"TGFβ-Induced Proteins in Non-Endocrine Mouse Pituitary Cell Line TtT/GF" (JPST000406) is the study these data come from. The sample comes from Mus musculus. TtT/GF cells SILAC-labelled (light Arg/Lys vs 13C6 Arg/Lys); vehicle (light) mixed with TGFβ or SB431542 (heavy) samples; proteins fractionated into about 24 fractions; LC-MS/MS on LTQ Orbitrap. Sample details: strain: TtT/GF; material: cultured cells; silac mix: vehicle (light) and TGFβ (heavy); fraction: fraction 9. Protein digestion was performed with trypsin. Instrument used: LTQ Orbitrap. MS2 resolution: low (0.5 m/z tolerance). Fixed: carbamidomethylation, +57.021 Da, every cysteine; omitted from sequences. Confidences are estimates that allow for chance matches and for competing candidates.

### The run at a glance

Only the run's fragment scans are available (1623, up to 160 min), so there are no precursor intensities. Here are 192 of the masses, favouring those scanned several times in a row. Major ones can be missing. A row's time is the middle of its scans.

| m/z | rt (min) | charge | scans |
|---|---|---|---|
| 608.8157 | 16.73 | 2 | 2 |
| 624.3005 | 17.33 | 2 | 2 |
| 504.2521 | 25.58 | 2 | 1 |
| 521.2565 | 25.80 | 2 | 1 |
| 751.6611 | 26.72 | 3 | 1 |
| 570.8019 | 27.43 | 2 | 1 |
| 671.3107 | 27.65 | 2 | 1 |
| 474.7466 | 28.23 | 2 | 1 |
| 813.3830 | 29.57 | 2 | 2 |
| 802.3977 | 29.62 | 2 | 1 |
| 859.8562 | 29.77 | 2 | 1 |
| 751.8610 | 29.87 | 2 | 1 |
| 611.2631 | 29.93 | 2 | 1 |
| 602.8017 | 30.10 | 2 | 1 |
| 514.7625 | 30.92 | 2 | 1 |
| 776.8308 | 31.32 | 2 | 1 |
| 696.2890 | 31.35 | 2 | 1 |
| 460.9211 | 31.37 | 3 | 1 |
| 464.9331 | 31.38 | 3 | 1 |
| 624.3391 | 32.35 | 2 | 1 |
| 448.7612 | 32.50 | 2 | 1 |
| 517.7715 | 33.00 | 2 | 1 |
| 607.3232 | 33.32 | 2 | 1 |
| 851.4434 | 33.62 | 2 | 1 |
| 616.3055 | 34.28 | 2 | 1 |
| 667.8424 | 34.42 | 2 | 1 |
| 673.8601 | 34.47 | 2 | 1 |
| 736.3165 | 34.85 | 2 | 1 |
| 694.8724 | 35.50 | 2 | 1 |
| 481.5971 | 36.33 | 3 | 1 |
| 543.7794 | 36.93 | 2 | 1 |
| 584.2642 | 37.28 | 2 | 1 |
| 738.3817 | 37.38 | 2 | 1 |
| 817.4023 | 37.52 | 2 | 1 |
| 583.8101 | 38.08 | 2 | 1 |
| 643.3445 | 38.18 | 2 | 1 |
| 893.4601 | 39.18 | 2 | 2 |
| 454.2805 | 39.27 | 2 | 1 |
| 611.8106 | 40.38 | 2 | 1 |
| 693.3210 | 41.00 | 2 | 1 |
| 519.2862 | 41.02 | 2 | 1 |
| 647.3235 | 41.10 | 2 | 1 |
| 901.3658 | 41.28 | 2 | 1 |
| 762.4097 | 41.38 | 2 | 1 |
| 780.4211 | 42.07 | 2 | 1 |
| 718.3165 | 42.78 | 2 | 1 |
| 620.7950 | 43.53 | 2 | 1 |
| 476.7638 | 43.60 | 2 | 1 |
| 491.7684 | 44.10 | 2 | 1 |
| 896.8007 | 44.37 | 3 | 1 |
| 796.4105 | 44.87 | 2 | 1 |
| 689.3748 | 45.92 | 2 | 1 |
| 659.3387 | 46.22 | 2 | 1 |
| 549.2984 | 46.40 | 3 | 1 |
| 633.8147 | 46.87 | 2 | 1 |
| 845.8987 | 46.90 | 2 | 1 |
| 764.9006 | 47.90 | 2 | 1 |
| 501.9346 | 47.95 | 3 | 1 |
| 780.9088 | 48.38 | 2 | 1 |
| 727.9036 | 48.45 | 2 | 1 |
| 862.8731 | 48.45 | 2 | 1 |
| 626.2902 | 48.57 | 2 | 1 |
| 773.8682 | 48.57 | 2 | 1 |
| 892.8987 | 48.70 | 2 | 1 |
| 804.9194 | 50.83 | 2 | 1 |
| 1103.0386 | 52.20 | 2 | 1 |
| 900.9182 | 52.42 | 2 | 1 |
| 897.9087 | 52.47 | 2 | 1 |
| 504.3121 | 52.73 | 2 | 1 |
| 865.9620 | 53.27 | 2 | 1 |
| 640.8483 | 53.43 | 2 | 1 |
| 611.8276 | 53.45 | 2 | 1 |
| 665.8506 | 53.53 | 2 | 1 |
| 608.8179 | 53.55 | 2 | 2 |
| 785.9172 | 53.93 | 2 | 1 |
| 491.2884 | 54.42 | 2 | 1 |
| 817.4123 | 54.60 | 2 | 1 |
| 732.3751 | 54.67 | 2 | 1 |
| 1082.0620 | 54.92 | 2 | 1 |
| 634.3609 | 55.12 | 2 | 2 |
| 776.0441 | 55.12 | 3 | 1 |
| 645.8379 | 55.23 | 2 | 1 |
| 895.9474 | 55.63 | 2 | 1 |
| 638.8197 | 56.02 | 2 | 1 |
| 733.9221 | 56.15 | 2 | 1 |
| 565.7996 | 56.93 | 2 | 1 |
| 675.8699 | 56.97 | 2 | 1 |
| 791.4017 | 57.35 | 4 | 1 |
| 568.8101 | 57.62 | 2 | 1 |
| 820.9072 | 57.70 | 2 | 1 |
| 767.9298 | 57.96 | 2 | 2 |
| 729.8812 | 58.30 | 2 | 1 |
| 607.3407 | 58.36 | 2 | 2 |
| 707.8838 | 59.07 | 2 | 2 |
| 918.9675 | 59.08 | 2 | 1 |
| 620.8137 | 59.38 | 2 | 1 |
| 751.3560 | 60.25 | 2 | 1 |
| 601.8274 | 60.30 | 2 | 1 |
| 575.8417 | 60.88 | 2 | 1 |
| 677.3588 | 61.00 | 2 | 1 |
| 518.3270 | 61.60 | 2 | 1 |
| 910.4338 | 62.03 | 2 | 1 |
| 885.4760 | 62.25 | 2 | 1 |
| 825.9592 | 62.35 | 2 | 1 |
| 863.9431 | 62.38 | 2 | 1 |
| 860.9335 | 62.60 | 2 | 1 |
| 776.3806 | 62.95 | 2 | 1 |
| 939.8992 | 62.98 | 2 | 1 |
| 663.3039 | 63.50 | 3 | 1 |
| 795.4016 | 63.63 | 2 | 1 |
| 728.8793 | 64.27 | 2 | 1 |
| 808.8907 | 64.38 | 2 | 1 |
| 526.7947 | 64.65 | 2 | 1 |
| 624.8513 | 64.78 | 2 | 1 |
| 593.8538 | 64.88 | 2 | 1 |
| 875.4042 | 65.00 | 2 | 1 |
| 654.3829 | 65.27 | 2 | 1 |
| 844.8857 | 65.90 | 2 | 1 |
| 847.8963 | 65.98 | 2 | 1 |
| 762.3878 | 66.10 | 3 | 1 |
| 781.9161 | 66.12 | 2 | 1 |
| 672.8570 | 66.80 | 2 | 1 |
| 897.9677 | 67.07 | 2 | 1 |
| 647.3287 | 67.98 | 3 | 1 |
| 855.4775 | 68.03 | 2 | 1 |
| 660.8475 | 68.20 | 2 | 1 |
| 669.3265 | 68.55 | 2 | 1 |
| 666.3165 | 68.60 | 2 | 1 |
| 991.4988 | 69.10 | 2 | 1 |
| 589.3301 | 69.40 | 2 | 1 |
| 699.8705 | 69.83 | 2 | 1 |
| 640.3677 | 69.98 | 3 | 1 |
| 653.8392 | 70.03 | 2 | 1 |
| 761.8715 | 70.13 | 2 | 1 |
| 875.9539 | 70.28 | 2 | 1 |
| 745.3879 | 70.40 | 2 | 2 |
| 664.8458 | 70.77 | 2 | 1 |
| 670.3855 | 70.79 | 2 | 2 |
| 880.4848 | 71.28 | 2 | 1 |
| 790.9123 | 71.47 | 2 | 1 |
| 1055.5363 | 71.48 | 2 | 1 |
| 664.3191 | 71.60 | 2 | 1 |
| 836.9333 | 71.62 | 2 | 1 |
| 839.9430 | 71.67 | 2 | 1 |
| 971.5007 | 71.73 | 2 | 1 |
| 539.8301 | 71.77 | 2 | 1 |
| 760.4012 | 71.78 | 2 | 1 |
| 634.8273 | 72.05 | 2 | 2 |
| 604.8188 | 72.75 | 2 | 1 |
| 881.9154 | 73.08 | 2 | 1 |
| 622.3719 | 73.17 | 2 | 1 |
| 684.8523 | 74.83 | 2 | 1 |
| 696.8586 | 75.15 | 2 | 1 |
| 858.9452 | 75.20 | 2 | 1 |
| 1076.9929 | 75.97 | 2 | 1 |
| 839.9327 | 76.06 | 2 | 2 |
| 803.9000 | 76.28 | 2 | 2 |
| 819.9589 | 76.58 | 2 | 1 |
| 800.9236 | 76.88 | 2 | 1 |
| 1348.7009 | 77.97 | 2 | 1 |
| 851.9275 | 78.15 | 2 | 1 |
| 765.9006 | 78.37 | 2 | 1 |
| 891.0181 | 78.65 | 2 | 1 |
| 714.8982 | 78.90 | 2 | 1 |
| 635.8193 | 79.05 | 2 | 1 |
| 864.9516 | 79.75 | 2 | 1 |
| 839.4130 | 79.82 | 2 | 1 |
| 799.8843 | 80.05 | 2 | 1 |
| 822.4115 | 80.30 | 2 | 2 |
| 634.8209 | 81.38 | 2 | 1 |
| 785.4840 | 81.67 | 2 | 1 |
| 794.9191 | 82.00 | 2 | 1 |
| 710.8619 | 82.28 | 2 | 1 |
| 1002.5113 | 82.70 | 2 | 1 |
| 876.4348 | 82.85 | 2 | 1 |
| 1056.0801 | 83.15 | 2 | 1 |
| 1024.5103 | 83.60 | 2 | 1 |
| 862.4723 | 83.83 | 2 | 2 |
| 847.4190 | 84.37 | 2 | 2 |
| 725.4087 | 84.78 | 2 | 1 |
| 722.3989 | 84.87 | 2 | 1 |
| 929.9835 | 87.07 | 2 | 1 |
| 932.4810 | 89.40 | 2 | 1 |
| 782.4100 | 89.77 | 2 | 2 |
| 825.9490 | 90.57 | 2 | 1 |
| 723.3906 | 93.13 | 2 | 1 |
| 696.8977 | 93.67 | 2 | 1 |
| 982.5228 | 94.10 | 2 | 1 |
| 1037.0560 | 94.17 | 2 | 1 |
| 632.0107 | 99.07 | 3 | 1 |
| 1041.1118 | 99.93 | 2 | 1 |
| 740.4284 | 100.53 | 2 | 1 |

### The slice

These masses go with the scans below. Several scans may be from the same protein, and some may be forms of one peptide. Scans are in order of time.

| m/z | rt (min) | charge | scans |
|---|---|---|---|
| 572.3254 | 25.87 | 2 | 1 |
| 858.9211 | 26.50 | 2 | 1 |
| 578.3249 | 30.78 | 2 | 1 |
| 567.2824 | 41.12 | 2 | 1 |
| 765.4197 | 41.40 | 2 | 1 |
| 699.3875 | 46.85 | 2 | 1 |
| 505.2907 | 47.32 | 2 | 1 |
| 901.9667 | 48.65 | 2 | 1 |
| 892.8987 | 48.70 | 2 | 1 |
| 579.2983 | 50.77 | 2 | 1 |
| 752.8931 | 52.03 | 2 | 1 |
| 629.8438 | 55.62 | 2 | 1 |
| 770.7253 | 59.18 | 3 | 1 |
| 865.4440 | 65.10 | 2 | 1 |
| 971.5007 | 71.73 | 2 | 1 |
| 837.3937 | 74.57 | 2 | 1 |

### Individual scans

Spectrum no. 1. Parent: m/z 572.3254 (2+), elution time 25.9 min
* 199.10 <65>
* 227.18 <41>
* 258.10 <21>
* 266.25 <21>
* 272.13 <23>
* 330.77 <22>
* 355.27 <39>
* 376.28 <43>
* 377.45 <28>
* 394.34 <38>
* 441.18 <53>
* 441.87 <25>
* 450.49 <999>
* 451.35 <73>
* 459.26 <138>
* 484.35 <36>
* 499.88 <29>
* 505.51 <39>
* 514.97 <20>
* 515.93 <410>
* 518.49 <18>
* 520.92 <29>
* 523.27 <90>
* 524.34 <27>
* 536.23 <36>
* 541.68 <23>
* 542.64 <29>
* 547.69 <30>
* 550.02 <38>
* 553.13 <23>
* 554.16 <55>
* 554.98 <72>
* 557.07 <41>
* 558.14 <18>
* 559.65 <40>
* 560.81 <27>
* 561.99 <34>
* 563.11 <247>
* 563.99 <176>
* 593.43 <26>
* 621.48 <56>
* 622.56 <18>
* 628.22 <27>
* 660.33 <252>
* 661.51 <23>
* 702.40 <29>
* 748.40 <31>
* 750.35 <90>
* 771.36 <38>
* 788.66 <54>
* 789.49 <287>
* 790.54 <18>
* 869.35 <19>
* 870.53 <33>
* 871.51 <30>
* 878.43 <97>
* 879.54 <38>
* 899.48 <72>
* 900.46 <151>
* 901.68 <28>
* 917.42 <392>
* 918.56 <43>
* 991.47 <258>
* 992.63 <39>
Suggested sequence: LLQETEVRR
Conf.: confident
Protein: receptor protein-tyrosine kinase (Erbb2, Q80Y89)
Assignments: 660.33 is y5, 789.49 is y6, 917.42 is y7, 459.26 is y7++, 515.93 is y8++, 227.18 is b2, 355.27 is b3, 484.35 is b4, 771.36 is y6-H2O, 899.48 is y7-H2O, 900.46 is y7-NH3, 450.49 is y7-H2O++, 199.10 is a2, 563.11 is prec-H2O++, 661.51 is y5 13C, 790.54 is y6 13C, 918.56 is y7 13C

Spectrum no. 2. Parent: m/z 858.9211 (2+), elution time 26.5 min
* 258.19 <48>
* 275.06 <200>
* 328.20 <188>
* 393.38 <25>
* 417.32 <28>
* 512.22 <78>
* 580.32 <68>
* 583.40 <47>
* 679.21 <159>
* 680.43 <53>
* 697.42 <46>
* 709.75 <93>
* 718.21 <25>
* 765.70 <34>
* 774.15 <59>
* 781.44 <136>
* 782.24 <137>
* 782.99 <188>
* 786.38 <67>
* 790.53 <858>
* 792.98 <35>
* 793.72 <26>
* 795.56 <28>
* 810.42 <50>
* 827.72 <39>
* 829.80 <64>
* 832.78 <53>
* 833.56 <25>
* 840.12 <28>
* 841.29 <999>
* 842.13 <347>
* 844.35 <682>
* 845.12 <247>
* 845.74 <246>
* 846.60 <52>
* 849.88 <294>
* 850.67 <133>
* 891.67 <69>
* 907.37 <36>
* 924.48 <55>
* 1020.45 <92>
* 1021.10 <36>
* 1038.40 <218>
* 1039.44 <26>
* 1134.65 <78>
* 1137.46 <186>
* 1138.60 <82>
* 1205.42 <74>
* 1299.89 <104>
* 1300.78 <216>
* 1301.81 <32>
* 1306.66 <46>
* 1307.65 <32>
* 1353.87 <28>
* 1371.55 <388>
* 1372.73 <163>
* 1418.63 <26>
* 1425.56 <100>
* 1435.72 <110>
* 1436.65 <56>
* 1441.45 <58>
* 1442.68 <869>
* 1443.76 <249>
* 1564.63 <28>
Suggested sequence: HHAAYVNNLNATEEK[Label:13C(6)]
Conf.: confident
Protein: Superoxide dismutase [Mn], mitochondrial (Sod2, P09671)
Assignments: 512.22 is y4, 583.40 is y5, 697.42 is y6, 810.42 is y7, 924.48 is y8, 1038.40 is y9, 1137.46 is y10, 1371.55 is y12, 1442.68 is y13, 790.53 is y14++, 275.06 is b2, 580.32 is b5, 679.21 is b6, 1020.45 is b9, 1205.42 is b11, 1306.66 is b12, 1435.72 is b13, 1564.63 is b14, 782.99 is b14++, 1425.56 is y13-NH3, 781.44 is y14-H2O++, 328.20 is b3-H2O, 1418.63 is b13-NH3, 849.88 is prec-H2O++, 1039.44 is y9 13C, 1138.60 is y10 13C, 1307.65 is b12 13C, 1372.73 is y12 13C, 1436.65 is b13 13C, 1443.76 is y13 13C

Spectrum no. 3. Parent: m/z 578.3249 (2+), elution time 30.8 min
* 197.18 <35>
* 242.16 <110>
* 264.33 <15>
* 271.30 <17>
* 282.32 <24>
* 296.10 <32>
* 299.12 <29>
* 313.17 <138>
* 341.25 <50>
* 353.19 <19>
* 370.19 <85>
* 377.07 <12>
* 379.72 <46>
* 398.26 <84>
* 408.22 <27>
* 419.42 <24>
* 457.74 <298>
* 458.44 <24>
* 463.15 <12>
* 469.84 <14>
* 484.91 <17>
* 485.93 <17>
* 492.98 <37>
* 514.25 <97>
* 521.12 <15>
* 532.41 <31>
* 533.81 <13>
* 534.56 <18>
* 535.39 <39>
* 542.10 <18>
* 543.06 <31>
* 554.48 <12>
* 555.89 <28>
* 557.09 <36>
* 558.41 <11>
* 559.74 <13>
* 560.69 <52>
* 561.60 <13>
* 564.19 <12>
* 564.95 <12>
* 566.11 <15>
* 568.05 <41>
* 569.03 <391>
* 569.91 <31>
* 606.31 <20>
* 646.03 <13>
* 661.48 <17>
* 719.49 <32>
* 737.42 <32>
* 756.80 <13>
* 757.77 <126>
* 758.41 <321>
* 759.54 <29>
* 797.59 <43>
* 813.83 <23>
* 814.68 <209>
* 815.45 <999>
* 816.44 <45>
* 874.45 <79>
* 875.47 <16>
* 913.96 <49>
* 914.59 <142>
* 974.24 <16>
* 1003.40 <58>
Suggested sequence: AGLVGPELHEK[Label:13C(6)]
Conf.: confident
Protein: Plectin (Plec, Q9QXS1)
Assignments: 282.32 is y2, 532.41 is y4, 758.41 is y6, 379.72 is y6++, 815.45 is y7, 408.22 is y7++, 914.59 is y8, 457.74 is y8++, 543.06 is y10++, 242.16 is b3, 341.25 is b4, 398.26 is b5, 737.42 is b8, 874.45 is b9, 1003.40 is b10, 606.31 is b7-H2O, 719.49 is b8-H2O, 313.17 is a4, 514.25 is y9++ or y4-H2O, 569.03 is prec-H2O++, 759.54 is y6 13C, 816.44 is y7 13C, 875.47 is b9 13C

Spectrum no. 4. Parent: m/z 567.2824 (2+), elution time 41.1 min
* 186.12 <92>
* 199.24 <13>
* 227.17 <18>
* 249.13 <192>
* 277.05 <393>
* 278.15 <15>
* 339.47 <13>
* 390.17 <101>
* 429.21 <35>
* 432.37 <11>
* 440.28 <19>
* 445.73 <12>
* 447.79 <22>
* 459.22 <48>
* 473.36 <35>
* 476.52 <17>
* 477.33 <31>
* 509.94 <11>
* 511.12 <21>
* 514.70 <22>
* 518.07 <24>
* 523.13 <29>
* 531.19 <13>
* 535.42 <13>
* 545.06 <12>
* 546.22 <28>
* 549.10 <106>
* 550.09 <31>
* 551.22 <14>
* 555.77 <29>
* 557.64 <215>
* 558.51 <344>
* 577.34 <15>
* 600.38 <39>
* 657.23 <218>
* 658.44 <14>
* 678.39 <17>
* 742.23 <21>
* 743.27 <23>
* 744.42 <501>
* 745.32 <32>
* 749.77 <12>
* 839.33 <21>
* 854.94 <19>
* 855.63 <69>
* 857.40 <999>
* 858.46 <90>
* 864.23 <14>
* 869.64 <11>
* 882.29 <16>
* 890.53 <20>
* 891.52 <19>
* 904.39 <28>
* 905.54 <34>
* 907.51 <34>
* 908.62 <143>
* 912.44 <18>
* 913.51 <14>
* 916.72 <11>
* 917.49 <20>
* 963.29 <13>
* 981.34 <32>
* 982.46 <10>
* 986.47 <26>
Suggested sequence: FELSGCTSVK[Label:13C(6)]
Conf.: confident
Protein: CCN family member 2 (Ccn2, P29268)
Assignments: 600.38 is y5, 657.23 is y6, 744.42 is y7, 857.40 is y8, 429.21 is y8++, 986.47 is y9, 277.05 is b2, 390.17 is b3, 477.33 is b4, 981.34 is b9, 839.33 is y8-H2O, 459.22 is b4-H2O, 249.13 is a2, 558.51 is prec-H2O++, 745.32 is y7 13C, 858.46 is y8 13C, 982.46 is b9 13C

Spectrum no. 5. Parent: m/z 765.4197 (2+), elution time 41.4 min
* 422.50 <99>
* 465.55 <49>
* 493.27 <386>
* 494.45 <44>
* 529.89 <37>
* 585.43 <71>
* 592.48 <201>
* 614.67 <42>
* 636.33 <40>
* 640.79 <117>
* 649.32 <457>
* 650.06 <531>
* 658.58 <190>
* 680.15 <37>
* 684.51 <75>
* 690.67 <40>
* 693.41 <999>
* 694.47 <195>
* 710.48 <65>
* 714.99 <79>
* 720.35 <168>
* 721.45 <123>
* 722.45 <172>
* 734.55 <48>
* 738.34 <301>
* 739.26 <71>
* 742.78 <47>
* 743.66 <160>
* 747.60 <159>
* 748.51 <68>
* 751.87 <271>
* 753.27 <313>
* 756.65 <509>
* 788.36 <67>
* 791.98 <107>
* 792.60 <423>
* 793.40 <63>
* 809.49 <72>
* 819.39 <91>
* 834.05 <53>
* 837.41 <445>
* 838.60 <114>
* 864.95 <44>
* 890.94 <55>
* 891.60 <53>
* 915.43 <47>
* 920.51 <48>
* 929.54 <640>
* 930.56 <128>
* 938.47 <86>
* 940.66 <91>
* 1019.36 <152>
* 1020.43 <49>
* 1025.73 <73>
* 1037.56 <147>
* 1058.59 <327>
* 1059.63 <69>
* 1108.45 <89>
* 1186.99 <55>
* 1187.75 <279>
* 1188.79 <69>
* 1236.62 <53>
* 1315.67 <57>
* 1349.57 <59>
Suggested sequence: TLQEEHVTVAQLR[Label:13C(6)]
Conf.: confident
Protein: Plectin (Plec, Q9QXS1)
Assignments: 493.27 is y4, 592.48 is y5, 693.41 is y6, 792.60 is y7, 929.54 is y8, 1058.59 is y9, 529.89 is y9++, 1187.75 is y10, 1315.67 is y11, 658.58 is y11++, 714.99 is y12++, 738.34 is b6, 837.41 is b7, 938.47 is b8, 1037.56 is b9, 1108.45 is b10, 1236.62 is b11, 1349.57 is b12, 720.35 is b6-H2O, 819.39 is b7-H2O, 920.51 is b8-H2O, 809.49 is a7, 756.65 is prec-H2O++, 494.45 is y4 13C, 694.47 is y6 13C, 739.26 is b6 13C, 793.40 is y7 13C, 838.60 is b7 13C, 930.56 is y8 13C, 1059.63 is y9 13C, 1188.79 is y10 13C

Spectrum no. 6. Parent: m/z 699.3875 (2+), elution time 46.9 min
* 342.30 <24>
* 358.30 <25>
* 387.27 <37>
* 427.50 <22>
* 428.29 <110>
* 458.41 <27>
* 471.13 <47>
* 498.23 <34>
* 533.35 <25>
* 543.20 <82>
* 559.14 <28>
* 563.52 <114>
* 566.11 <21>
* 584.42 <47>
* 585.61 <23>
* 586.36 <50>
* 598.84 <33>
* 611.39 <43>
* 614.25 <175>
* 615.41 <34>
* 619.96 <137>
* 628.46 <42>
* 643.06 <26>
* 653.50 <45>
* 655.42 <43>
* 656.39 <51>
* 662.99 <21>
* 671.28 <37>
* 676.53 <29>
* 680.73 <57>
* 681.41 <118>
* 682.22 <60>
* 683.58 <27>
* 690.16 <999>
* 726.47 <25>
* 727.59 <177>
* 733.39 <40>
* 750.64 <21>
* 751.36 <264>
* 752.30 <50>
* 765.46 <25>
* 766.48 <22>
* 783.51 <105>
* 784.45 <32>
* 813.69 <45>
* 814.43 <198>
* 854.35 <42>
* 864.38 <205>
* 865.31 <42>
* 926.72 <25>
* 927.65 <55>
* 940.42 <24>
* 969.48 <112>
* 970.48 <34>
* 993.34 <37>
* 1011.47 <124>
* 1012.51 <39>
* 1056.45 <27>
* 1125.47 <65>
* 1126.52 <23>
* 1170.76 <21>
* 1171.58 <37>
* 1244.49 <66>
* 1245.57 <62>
Suggested sequence: LLDELSPATAPHK[Label:13C(6)]
Conf.: confident
Protein: Ferrochelatase, mitochondrial (Fech, P22315)
Assignments: 387.27 is y3, 458.41 is y4, 727.59 is y7, 814.43 is y8, 927.65 is y9, 1056.45 is y10, 1171.58 is y11, 342.30 is b3, 471.13 is b4, 584.42 is b5, 671.28 is b6, 940.42 is b9, 1011.47 is b10, 690.16 is prec-H2O++, 585.61 is b5 13C, 1012.51 is b10 13C

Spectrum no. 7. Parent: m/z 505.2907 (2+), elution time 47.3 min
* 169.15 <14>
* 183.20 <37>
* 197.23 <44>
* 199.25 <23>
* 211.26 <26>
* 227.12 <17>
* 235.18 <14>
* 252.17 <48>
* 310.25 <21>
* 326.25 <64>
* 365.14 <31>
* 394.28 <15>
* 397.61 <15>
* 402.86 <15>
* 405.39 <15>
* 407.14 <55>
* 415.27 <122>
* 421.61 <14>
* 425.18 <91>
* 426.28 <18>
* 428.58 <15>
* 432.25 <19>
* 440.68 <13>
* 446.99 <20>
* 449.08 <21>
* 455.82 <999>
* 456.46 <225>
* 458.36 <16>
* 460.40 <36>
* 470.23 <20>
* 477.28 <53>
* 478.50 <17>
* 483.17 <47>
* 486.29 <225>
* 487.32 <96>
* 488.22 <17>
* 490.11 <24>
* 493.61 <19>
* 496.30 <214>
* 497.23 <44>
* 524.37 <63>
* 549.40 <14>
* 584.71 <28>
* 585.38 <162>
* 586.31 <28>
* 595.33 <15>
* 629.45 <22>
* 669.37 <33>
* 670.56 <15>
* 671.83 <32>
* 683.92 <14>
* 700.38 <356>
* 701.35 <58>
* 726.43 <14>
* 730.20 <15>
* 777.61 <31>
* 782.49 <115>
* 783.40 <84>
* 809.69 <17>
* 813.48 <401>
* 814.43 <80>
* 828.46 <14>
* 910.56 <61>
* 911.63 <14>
Suggested sequence: VPLDVAYAR[Label:13C(6)]
Conf.: confident
Protein: Plectin (Plec, Q9QXS1)
Assignments: 252.17 is y2, 415.27 is y3, 486.29 is y4, 585.38 is y5, 700.38 is y6, 813.48 is y7, 910.56 is y8, 455.82 is y8++, 197.23 is b2, 310.25 is b3, 425.18 is b4, 524.37 is b5, 426.28 is b4 13C, 487.32 is y4 13C, 586.31 is y5 13C, 701.35 is y6 13C, 814.43 is y7 13C, 911.63 is y8 13C

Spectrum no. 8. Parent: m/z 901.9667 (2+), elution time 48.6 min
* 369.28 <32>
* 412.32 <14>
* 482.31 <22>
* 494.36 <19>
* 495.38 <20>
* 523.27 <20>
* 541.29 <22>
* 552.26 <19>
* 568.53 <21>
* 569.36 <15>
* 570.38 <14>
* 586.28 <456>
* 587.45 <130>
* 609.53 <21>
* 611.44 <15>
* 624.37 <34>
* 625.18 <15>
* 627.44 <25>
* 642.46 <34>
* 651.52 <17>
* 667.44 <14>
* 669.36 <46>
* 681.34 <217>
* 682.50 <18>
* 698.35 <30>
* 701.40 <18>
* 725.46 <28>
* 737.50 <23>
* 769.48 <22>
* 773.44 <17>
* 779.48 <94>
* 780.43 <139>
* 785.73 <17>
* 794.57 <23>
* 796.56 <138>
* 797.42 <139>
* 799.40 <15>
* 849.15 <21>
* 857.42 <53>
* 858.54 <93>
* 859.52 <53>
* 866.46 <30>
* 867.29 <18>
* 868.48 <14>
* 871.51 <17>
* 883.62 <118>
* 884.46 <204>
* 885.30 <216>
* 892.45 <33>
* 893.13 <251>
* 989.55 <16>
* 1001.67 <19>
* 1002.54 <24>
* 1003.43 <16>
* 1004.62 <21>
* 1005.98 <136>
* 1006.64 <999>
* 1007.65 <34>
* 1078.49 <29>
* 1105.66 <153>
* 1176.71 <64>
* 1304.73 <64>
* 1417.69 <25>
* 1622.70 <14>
Suggested sequence: QEQIQAVPIANCQAAR[Label:13C(6)]
Conf.: confident
Protein: Plectin (Plec, Q9QXS1)
Assignments: 725.46 is y6, 796.56 is y7, 1006.64 is y9, 1105.66 is y10, 1176.71 is y11, 1304.73 is y12, 627.44 is b5, 698.35 is b6, 797.42 is b7, 1007.65 is b9, 892.45 is y8-NH3, 369.28 is b3-NH3, 482.31 is b4-NH3, 681.34 is b6-NH3, 780.43 is b7-NH3, 769.48 is a7, 866.46 is a8, 779.48 is b7-H2O or y7-NH3, 893.13 is prec-H2O++, 682.50 is b6-NH3 13C

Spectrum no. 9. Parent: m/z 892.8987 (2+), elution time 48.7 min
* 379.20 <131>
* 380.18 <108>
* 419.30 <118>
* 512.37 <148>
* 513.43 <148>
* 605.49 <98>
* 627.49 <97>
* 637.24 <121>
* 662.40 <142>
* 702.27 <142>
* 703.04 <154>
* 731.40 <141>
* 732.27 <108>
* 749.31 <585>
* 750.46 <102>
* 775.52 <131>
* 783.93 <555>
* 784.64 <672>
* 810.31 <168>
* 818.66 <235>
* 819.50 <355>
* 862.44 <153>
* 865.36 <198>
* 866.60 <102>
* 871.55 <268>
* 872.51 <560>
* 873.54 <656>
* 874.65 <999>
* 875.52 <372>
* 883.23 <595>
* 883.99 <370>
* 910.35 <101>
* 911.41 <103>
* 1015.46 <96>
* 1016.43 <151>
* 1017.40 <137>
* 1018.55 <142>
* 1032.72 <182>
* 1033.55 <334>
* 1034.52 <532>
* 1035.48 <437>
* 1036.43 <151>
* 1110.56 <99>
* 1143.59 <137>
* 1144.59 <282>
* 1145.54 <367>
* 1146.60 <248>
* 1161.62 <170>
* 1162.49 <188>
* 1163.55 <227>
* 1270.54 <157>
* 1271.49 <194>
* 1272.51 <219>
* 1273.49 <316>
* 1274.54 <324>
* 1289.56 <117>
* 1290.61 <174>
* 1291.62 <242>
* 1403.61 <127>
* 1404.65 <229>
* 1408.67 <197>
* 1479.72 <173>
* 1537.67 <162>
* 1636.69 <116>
Suggested sequence: AHTGERPYPCTHCAK
Conf.: probable
Protein: Zinc finger protein 777 (Zfp777, B9EKF4)
Assignments: 873.54 is y7, 1289.56 is y10, 749.31 is b7, 1270.54 is b11, 784.64 is b13++, 1271.49 is y10-H2O, 1272.51 is y10-NH3, 731.40 is b7-H2O, 750.46 is b7 13C

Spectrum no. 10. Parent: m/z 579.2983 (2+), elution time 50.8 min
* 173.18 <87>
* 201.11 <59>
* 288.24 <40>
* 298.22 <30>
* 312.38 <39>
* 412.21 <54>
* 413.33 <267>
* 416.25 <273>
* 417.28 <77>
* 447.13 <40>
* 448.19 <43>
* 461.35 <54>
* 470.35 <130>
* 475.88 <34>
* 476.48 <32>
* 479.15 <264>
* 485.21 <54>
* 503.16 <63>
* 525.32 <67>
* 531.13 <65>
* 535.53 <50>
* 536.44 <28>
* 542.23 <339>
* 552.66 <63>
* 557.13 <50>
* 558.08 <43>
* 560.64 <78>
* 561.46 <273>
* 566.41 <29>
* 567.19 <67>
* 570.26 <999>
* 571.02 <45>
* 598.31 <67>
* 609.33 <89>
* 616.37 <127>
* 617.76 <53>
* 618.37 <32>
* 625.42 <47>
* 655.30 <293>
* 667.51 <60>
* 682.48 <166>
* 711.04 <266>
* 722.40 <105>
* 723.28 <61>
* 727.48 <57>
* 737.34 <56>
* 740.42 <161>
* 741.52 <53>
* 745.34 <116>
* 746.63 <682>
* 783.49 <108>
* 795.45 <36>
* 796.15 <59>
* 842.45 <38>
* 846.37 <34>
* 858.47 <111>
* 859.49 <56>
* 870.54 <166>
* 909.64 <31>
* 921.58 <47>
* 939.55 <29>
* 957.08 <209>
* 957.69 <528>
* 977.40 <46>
Suggested sequence: SLSSQIETMR[Label:13C(6)]
Conf.: confident
Protein: Collagen alpha-2(V) chain (Col5a2, Q3U962)
Assignments: 312.38 is y2, 413.33 is y3, 542.23 is y4, 655.30 is y5, 783.49 is y6, 870.54 is y7, 957.69 is y8, 479.15 is y8++, 201.11 is b2, 288.24 is b3, 503.16 is b5, 616.37 is b6, 745.34 is b7, 846.37 is b8, 977.40 is b9, 525.32 is y4-NH3, 939.55 is y8-H2O, 470.35 is y8-H2O++, 485.21 is b5-H2O, 598.31 is b6-H2O, 727.48 is b7-H2O, 173.18 is a2, 570.26 is prec-H2O++

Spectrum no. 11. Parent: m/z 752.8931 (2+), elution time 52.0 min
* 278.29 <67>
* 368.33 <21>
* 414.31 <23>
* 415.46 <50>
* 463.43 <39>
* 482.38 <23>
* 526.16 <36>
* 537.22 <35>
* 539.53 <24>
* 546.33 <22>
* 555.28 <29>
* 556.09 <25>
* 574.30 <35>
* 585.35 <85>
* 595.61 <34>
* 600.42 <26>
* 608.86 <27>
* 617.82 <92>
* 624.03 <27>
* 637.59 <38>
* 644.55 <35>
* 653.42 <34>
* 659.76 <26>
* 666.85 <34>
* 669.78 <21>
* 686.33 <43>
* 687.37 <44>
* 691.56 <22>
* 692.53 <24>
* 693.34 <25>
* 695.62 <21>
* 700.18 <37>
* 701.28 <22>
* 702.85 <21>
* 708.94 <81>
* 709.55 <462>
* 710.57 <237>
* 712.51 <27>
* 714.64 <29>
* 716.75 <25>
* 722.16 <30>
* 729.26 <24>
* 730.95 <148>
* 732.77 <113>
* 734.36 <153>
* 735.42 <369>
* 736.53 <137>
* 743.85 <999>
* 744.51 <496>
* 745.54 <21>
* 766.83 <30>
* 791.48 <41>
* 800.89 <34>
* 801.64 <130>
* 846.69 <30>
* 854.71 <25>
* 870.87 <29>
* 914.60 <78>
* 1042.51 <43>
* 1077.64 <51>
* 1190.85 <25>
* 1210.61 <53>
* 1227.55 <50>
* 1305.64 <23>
Suggested sequence: QADLYISEGLHPR[Label:13C(6)]
Conf.: confident
Protein: T-complex protein 1 subunit zeta (Cct6a, P80317) (or a close relative)
Assignments: 278.29 is y2, 415.46 is y3, 585.35 is y5, 801.64 is y7, 914.60 is y8, 1077.64 is y9, 1190.85 is y10, 1305.64 is y11, 791.48 is b7, 1227.55 is b11, 574.30 is b5-NH3, 686.33 is b6-H2O, 687.37 is b6-NH3, 1210.61 is b11-NH3, 743.85 is prec-H2O++

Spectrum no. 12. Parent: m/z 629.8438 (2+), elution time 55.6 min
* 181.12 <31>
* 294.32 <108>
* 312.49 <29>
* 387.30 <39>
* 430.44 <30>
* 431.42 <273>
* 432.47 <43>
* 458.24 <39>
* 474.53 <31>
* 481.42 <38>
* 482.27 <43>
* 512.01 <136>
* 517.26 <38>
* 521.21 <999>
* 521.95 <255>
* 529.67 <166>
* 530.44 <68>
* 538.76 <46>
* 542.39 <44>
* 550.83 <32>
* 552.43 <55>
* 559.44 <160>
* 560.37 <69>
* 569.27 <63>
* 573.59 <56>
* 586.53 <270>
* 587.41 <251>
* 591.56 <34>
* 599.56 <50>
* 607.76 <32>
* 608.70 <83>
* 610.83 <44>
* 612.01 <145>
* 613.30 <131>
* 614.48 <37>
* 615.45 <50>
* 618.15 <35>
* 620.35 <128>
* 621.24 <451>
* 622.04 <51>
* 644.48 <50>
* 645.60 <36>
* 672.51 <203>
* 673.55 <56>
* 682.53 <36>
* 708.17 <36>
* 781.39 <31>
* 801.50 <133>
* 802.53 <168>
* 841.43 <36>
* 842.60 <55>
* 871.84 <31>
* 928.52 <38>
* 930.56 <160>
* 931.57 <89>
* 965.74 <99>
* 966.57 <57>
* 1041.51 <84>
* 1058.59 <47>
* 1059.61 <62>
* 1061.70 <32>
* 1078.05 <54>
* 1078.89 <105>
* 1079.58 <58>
Suggested sequence: SIQEELQHLR[Label:13C(6)]
Conf.: confident
Protein: Plectin (Plec, Q9QXS1)
Assignments: 181.12 is y1, 294.32 is y2, 431.42 is y3, 559.44 is y4, 672.51 is y5, 801.50 is y6, 930.56 is y7, 1058.59 is y8, 586.53 is y9++, 458.24 is b4, 965.74 is b8, 1078.89 is b9, 542.39 is y4-NH3, 1041.51 is y8-NH3, 521.21 is y8-H2O++, 569.27 is b5-H2O, 682.53 is b6-H2O, 1061.70 is b9-NH3, 430.44 is a4, 621.24 is prec-H2O++, 432.47 is y3 13C, 560.37 is y4 13C, 673.55 is y5 13C, 931.57 is y7 13C, 966.57 is b8 13C

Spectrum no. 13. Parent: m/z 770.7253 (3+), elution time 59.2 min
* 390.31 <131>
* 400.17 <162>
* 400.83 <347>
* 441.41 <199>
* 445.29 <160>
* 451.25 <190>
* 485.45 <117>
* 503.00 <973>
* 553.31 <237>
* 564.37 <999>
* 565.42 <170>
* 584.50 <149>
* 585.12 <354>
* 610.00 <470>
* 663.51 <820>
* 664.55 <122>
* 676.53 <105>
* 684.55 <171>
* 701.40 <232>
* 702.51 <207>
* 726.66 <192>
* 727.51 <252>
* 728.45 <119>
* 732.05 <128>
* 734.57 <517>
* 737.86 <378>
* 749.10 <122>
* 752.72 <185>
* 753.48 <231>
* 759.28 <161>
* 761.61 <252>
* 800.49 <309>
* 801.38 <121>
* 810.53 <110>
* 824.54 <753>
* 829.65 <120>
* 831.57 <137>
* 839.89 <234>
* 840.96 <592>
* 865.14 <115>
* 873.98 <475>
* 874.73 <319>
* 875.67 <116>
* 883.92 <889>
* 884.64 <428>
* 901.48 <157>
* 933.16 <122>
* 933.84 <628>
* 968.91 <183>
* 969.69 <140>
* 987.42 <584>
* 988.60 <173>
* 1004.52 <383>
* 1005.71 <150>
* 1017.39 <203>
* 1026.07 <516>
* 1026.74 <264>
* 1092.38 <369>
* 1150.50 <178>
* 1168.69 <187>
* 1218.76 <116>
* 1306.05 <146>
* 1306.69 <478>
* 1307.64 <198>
Suggested sequence: VCNAVSPDK[Label:13C(6)]DVDGFHVINVGR[Label:13C(6)]
Conf.: confident
Protein: Bifunctional methylenetetrahydrofolate dehydrogenase/cyclohydrolase, mitochondrial (Mthfd2, P18155)
Assignments: 451.25 is y4, 564.37 is y5, 663.51 is y6, 800.49 is y7, 400.83 is y7++, 1004.52 is y9, 503.00 is y9++, 1218.76 is y11, 610.00 is y11++, 734.57 is y13++, 883.92 is y16++, 933.84 is y17++, 968.91 is y18++, 1026.07 is y19++, 684.55 is y19+++, 737.86 is y20+++, 445.29 is b4, 1092.38 is b10, 1306.69 is b12, 824.54 is b15++, 873.98 is b16++, 987.42 is b18++, 865.14 is b16-H2O++, 565.42 is y5 13C, 664.55 is y6 13C, 801.38 is y7 13C, 1005.71 is y9 13C, 1307.64 is b12 13C

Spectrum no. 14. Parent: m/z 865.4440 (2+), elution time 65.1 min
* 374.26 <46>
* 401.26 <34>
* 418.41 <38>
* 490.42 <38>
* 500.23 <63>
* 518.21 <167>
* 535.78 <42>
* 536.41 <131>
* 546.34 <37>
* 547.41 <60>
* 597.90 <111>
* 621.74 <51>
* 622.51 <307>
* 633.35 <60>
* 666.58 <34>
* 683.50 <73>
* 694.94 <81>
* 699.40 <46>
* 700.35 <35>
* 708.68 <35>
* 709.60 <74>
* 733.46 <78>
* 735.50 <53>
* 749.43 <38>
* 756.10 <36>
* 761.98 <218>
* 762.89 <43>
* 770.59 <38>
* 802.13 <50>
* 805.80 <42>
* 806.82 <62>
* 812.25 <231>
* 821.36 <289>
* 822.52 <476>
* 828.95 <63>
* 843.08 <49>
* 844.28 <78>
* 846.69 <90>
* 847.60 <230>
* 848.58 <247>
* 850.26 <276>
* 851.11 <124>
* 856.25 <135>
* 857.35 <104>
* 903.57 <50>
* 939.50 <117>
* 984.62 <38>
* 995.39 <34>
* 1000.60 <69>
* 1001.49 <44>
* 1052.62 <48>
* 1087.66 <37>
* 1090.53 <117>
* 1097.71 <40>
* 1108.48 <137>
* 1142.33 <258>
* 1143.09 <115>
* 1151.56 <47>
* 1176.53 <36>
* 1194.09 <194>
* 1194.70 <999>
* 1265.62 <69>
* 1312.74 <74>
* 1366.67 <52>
Suggested sequence: TYVTAPGTGFLPGDTAR[Label:13C(6)]
Conf.: confident
Protein: tRNA N6-adenosine threonylcarbamoyltransferase (Osgep, Q8BWU5)
Assignments: 622.51 is y6, 735.50 is y7, 939.50 is y9, 1097.71 is y11, 1194.70 is y12, 597.90 is y12++, 1265.62 is y13, 1366.67 is y14, 733.46 is y15++, 536.41 is b5, 848.58 is b9, 995.39 is b10, 1108.48 is b11, 518.21 is b5-H2O, 1090.53 is b11-H2O

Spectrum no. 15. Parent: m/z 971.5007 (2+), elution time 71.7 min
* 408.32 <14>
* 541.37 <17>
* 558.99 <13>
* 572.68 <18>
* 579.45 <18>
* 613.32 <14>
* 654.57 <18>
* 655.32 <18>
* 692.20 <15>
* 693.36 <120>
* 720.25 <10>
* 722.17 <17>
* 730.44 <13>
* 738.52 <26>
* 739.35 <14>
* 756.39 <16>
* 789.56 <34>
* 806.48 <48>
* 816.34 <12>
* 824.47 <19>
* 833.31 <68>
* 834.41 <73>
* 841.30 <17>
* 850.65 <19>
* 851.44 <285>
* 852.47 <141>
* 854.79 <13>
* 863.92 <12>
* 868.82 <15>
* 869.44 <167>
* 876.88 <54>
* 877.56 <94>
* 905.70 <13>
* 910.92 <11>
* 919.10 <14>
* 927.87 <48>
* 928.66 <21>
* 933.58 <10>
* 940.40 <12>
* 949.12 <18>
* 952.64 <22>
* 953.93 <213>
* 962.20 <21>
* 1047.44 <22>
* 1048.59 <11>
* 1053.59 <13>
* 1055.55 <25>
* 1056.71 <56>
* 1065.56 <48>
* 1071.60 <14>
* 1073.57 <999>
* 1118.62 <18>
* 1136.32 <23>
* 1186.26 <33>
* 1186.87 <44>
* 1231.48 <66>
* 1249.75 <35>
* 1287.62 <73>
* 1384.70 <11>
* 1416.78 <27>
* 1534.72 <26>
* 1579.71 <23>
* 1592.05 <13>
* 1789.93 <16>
Suggested sequence: NTFYETLPVAINGNGPTK[Label:13C(6)]
Conf.: confident
Protein: Procollagen-lysine,2-oxoglutarate 5-dioxygenase 2 (Plod2, Q9R0B9)
Assignments: 693.36 is y7, 806.48 is y8, 877.56 is y9, 1073.57 is y11, 1186.87 is y12, 1287.62 is y13, 1416.78 is y14, 1579.71 is y15, 869.44 is b7, 1065.56 is b9, 1249.75 is b11, 1534.72 is b14, 1789.93 is b17, 789.56 is y8-NH3, 1055.55 is y11-H2O, 1056.71 is y11-NH3, 851.44 is b7-H2O, 1047.44 is b9-H2O

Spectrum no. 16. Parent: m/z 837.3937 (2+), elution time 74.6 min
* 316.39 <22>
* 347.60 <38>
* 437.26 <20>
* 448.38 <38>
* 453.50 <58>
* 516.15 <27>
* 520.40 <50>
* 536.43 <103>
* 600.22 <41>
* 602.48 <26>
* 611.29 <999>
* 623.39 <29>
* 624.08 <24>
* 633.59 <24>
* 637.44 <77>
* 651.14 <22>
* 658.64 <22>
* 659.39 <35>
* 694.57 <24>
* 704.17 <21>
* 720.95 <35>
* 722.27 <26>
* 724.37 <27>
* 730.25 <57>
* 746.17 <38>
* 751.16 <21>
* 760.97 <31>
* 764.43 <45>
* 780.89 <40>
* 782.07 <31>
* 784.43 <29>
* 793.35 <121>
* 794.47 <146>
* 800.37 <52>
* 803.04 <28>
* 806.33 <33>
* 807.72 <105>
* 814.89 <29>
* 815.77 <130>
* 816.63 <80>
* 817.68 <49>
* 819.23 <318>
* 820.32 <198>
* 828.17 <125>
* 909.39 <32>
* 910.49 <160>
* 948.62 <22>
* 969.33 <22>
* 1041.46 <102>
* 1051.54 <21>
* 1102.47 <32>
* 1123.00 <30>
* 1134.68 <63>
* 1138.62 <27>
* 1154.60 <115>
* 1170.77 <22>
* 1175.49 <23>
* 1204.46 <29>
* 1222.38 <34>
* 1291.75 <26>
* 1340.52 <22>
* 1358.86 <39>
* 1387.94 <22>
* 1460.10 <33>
Suggested sequence: TLSSMIMADTSGYYK[Label:13C(6)]
Conf.: confident
Protein: Annexin A8 (Anxa8, O35640)
Assignments: 316.39 is y2, 536.43 is y4, 623.39 is y5, 724.37 is y6, 910.49 is y8, 1041.46 is y9, 1154.60 is y10, 520.40 is b5, 764.43 is b7, 1051.54 is b10, 1138.62 is b11, 1340.52 is b13-H2O, 828.17 is prec-H2O++

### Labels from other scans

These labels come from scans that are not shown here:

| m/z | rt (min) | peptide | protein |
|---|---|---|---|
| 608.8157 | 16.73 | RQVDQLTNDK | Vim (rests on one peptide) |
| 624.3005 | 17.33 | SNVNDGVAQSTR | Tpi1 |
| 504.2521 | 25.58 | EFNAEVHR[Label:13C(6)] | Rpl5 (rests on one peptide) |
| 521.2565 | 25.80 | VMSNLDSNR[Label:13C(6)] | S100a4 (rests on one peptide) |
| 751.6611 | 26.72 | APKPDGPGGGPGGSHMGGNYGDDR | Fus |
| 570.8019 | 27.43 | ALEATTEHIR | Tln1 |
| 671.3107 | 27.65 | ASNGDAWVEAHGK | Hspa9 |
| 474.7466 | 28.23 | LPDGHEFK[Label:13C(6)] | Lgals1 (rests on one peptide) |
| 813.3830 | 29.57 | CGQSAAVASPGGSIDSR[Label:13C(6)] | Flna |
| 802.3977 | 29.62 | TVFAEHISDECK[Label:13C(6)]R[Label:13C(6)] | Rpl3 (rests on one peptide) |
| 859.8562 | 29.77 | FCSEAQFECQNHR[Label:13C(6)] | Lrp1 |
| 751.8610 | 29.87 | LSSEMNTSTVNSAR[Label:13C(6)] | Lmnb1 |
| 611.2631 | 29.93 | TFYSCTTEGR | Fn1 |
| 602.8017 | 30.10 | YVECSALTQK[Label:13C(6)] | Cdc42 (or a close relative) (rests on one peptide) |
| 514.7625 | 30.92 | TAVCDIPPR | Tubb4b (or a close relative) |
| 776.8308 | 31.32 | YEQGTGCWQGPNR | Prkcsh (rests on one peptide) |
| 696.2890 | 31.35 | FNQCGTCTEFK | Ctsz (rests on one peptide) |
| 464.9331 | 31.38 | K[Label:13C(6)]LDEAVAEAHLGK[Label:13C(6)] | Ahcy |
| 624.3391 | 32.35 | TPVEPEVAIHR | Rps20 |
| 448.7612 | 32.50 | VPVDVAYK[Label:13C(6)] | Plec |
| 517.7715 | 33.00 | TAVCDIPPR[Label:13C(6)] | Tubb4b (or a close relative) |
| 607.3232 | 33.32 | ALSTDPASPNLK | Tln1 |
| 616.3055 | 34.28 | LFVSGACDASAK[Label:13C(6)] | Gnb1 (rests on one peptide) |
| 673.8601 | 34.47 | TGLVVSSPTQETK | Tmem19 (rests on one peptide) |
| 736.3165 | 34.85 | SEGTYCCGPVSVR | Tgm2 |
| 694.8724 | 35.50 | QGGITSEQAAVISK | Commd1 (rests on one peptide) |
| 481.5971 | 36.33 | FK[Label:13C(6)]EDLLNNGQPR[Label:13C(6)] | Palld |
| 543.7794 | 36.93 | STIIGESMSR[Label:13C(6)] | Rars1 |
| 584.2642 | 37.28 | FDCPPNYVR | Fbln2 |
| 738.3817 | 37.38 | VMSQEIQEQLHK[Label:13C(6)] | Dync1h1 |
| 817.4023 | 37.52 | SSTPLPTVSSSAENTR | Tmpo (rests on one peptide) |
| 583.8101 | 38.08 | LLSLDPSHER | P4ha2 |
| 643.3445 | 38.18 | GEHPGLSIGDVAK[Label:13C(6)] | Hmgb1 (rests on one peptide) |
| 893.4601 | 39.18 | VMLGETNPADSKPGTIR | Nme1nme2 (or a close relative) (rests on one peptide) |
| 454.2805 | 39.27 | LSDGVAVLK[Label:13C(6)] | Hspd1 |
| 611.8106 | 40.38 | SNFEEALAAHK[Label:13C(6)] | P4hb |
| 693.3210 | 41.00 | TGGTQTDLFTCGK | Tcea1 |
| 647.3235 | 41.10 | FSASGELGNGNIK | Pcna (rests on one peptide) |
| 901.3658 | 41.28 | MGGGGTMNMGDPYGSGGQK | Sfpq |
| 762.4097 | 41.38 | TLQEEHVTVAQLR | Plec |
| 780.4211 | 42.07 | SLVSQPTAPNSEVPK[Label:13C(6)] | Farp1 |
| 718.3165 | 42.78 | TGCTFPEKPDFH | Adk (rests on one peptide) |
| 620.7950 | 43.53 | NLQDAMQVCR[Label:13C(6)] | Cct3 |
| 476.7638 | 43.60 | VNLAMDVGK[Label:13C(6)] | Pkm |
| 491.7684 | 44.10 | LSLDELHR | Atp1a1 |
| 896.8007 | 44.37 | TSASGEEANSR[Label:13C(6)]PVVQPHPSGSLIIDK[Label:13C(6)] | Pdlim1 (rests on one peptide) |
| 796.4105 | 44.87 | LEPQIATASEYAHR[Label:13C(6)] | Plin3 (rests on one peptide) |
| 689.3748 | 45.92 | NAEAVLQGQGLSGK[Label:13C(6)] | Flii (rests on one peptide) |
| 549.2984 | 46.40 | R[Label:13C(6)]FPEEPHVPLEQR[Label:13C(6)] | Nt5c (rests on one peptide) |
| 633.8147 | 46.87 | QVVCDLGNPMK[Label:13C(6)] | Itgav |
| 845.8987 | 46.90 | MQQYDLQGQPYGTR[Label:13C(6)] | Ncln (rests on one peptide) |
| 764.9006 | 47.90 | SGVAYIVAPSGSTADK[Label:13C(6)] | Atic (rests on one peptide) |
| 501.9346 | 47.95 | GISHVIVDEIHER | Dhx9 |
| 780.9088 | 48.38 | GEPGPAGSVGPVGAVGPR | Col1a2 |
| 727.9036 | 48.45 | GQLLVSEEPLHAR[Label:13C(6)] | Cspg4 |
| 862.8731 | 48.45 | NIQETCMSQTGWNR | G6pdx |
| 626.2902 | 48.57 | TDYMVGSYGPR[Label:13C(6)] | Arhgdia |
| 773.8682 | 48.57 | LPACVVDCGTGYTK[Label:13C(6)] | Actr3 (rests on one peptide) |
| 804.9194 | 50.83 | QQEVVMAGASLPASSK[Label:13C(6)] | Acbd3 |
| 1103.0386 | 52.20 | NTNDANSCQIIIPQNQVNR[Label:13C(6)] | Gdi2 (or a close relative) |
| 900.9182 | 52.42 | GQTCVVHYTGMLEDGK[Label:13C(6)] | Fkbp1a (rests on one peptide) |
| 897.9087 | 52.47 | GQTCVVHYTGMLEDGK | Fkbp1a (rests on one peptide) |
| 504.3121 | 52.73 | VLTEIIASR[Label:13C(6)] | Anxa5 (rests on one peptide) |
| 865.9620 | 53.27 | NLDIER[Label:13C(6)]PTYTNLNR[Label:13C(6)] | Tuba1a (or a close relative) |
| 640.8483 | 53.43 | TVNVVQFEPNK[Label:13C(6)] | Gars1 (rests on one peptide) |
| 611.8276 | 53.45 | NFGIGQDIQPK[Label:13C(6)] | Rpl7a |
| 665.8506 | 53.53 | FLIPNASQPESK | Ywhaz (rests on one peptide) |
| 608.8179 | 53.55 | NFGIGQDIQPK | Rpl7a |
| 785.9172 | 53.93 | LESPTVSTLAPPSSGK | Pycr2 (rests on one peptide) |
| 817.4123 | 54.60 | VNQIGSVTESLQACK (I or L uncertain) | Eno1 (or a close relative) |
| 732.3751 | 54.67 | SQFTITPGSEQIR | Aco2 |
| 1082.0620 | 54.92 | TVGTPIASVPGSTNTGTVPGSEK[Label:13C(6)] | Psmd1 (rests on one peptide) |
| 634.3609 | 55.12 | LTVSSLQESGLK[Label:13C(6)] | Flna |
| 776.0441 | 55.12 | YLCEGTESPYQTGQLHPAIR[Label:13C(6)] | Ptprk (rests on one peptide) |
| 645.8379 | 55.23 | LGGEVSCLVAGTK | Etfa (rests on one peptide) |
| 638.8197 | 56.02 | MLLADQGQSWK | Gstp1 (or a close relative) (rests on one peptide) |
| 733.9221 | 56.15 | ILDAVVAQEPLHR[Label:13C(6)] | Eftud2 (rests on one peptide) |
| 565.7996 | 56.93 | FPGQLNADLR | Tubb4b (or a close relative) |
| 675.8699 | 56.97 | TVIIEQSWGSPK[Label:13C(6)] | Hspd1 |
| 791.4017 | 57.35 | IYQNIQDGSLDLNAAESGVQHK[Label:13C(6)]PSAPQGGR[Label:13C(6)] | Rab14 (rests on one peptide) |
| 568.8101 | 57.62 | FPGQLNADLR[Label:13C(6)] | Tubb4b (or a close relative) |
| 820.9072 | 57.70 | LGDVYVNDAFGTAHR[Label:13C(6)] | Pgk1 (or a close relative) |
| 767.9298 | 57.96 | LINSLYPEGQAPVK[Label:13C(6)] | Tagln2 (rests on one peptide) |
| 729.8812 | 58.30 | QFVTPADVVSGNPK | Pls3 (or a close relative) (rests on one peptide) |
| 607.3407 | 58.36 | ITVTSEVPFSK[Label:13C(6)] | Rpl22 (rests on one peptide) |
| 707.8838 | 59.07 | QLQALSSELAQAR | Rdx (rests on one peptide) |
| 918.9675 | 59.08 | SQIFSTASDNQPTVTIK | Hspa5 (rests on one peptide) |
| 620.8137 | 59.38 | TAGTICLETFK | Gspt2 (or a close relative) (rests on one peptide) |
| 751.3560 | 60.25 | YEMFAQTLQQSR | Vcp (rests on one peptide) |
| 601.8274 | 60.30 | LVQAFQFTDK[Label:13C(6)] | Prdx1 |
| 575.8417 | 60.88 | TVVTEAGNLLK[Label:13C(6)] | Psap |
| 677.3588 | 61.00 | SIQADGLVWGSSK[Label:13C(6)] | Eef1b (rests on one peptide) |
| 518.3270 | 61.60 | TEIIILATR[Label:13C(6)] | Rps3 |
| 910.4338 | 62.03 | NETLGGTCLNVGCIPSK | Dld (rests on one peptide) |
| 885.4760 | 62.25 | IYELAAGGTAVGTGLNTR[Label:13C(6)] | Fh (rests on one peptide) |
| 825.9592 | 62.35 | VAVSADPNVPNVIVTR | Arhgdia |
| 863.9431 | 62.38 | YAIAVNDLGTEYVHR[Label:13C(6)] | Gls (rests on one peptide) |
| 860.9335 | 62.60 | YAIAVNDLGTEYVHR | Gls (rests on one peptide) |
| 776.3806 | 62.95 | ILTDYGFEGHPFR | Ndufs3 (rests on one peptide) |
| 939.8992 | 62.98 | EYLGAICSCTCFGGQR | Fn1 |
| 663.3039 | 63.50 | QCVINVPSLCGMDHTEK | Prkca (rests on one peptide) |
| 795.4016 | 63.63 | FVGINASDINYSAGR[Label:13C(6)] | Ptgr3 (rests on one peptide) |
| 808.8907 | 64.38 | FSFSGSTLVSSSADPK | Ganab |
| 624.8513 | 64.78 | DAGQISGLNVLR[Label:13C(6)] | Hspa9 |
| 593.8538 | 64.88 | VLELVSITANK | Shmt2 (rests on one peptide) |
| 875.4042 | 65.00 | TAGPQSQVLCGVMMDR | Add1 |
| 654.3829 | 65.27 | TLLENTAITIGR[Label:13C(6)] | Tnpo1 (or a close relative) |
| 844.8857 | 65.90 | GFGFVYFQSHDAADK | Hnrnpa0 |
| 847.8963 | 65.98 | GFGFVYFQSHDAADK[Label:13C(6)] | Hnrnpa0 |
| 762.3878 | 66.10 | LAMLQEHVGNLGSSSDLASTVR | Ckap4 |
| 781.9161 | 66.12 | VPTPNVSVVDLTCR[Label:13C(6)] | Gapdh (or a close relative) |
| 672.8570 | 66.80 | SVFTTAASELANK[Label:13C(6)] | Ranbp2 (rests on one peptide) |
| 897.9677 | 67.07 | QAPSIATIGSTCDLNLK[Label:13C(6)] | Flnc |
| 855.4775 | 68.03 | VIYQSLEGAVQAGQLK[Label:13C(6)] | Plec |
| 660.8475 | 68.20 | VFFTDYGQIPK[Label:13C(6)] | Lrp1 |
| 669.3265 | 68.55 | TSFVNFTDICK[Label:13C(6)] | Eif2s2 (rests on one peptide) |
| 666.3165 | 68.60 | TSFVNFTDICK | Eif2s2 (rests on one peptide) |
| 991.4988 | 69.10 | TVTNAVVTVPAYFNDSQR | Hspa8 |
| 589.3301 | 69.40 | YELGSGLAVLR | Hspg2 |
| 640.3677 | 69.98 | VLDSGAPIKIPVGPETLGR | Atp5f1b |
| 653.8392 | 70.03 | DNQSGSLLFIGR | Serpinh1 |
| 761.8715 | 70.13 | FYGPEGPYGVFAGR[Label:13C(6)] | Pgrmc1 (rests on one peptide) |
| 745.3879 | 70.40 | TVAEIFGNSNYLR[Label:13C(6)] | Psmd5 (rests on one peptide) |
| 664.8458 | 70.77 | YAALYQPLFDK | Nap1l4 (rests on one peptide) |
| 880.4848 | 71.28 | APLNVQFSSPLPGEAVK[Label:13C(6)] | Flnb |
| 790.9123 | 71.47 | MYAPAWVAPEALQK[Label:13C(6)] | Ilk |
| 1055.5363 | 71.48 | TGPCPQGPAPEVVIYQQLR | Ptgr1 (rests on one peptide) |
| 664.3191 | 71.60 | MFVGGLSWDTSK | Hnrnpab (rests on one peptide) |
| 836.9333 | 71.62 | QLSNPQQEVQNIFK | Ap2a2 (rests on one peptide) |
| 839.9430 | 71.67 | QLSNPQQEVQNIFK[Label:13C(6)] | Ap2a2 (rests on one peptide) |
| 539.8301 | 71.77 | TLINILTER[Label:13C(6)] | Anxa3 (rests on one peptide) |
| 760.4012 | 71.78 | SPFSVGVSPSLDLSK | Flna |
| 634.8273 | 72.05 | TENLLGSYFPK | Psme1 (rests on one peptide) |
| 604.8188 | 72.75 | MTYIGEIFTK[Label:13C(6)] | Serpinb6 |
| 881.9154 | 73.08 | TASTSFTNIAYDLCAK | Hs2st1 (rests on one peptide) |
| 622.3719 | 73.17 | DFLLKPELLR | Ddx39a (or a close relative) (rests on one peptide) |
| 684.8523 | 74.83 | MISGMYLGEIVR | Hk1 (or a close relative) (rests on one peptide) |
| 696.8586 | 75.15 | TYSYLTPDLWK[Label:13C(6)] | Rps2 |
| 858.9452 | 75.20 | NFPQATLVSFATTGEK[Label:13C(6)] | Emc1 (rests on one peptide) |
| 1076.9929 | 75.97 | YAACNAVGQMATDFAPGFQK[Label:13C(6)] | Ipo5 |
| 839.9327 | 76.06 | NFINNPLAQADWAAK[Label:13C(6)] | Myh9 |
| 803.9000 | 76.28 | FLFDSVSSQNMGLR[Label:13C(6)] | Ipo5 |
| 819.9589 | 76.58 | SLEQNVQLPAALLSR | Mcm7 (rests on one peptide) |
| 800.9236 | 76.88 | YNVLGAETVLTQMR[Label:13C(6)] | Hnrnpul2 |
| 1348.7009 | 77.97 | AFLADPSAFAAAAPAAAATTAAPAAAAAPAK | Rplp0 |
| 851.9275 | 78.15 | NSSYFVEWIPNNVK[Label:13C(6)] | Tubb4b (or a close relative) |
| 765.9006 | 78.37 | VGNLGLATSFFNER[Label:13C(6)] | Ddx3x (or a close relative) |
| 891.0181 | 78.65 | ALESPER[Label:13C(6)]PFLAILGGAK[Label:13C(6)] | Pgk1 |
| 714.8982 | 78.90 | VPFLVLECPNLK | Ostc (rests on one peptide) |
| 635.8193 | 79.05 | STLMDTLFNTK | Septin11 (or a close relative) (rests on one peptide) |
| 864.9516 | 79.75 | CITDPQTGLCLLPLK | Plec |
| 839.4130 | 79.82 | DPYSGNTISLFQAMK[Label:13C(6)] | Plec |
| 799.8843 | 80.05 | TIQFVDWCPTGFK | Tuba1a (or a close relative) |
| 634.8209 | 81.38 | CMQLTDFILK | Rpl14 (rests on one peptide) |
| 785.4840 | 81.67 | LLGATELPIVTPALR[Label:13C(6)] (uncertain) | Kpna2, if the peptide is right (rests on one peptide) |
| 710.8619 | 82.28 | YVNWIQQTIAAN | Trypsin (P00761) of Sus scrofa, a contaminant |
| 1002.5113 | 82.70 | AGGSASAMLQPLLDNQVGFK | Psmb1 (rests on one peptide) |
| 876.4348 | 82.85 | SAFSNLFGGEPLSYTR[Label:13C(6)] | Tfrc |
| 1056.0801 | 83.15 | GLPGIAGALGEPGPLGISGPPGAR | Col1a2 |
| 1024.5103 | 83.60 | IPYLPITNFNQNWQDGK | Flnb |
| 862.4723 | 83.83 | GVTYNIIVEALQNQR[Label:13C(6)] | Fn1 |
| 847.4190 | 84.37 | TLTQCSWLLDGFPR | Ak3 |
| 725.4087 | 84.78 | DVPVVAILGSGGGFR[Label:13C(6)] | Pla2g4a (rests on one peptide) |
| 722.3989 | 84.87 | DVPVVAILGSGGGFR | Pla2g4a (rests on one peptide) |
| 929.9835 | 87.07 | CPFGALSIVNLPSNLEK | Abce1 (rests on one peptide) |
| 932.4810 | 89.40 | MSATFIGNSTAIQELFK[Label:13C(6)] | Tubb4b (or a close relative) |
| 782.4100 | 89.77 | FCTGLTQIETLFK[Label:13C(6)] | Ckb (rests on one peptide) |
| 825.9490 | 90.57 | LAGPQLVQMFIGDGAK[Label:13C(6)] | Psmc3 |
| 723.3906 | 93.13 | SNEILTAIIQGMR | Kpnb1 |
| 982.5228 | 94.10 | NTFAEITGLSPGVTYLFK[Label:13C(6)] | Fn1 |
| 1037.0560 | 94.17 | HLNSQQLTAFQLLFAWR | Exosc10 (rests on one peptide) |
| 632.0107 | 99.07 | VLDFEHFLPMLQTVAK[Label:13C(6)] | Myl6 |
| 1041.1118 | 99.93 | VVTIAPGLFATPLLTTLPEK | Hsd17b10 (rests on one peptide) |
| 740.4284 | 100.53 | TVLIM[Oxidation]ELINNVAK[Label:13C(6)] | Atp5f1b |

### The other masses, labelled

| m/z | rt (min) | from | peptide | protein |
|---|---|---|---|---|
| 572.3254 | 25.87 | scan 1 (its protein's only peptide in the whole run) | LLQETEVRR | Erbb2 (rests on one peptide) |
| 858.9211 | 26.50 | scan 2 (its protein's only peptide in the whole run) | HHAAYVNNLNATEEK[Label:13C(6)] | Sod2 (rests on one peptide) |
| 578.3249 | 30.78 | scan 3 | AGLVGPELHEK[Label:13C(6)] | Plec |
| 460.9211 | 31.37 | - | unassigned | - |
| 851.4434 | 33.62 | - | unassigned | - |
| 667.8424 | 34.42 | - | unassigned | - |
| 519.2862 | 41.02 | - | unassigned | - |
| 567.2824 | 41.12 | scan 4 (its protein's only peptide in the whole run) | FELSGCTSVK[Label:13C(6)] | Ccn2 (rests on one peptide) |
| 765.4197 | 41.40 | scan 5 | TLQEEHVTVAQLR[Label:13C(6)] | Plec |
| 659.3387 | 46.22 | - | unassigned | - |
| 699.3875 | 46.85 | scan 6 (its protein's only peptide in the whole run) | LLDELSPATAPHK[Label:13C(6)] | Fech (rests on one peptide) |
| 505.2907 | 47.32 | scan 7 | VPLDVAYAR[Label:13C(6)] | Plec |
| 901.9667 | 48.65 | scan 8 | QEQIQAVPIANCQAAR[Label:13C(6)] | Plec |
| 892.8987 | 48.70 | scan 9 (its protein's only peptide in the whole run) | AHTGERPYPCTHCAK | Zfp777 (rests on one peptide) |
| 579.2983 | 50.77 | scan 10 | SLSSQIETMR[Label:13C(6)] | Col5a2 |
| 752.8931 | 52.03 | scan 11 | QADLYISEGLHPR[Label:13C(6)] | Cct6a (or a close relative) |
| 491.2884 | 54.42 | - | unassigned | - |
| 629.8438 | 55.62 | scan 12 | SIQEELQHLR[Label:13C(6)] | Plec |
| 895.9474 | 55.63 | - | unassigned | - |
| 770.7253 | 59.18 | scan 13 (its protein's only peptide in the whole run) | VCNAVSPDK[Label:13C(6)]DVDGFHVINVGR[Label:13C(6)] | Mthfd2 (rests on one peptide) |
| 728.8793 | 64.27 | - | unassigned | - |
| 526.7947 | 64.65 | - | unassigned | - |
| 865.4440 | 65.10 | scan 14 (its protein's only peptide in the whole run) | TYVTAPGTGFLPGDTAR[Label:13C(6)] | Osgep (rests on one peptide) |
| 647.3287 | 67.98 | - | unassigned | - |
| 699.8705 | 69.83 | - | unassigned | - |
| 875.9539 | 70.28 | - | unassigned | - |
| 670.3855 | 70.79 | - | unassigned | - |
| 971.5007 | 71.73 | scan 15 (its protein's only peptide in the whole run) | NTFYETLPVAINGNGPTK[Label:13C(6)] | Plod2 (rests on one peptide) |
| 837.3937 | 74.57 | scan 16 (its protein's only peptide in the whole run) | TLSSMIMADTSGYYK[Label:13C(6)] | Anxa8 (rests on one peptide) |
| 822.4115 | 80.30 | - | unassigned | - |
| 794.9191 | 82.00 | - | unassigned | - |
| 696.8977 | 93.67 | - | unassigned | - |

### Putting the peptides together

- Scans 3, 5, 7, 8 and 12: 5 peptides of Plectin (Plec, Q9QXS1). These scans cover residues 1375-1390, 1562-1571, 1740-1752, 3228-3238 and 3296-3304 of its 4691 residues.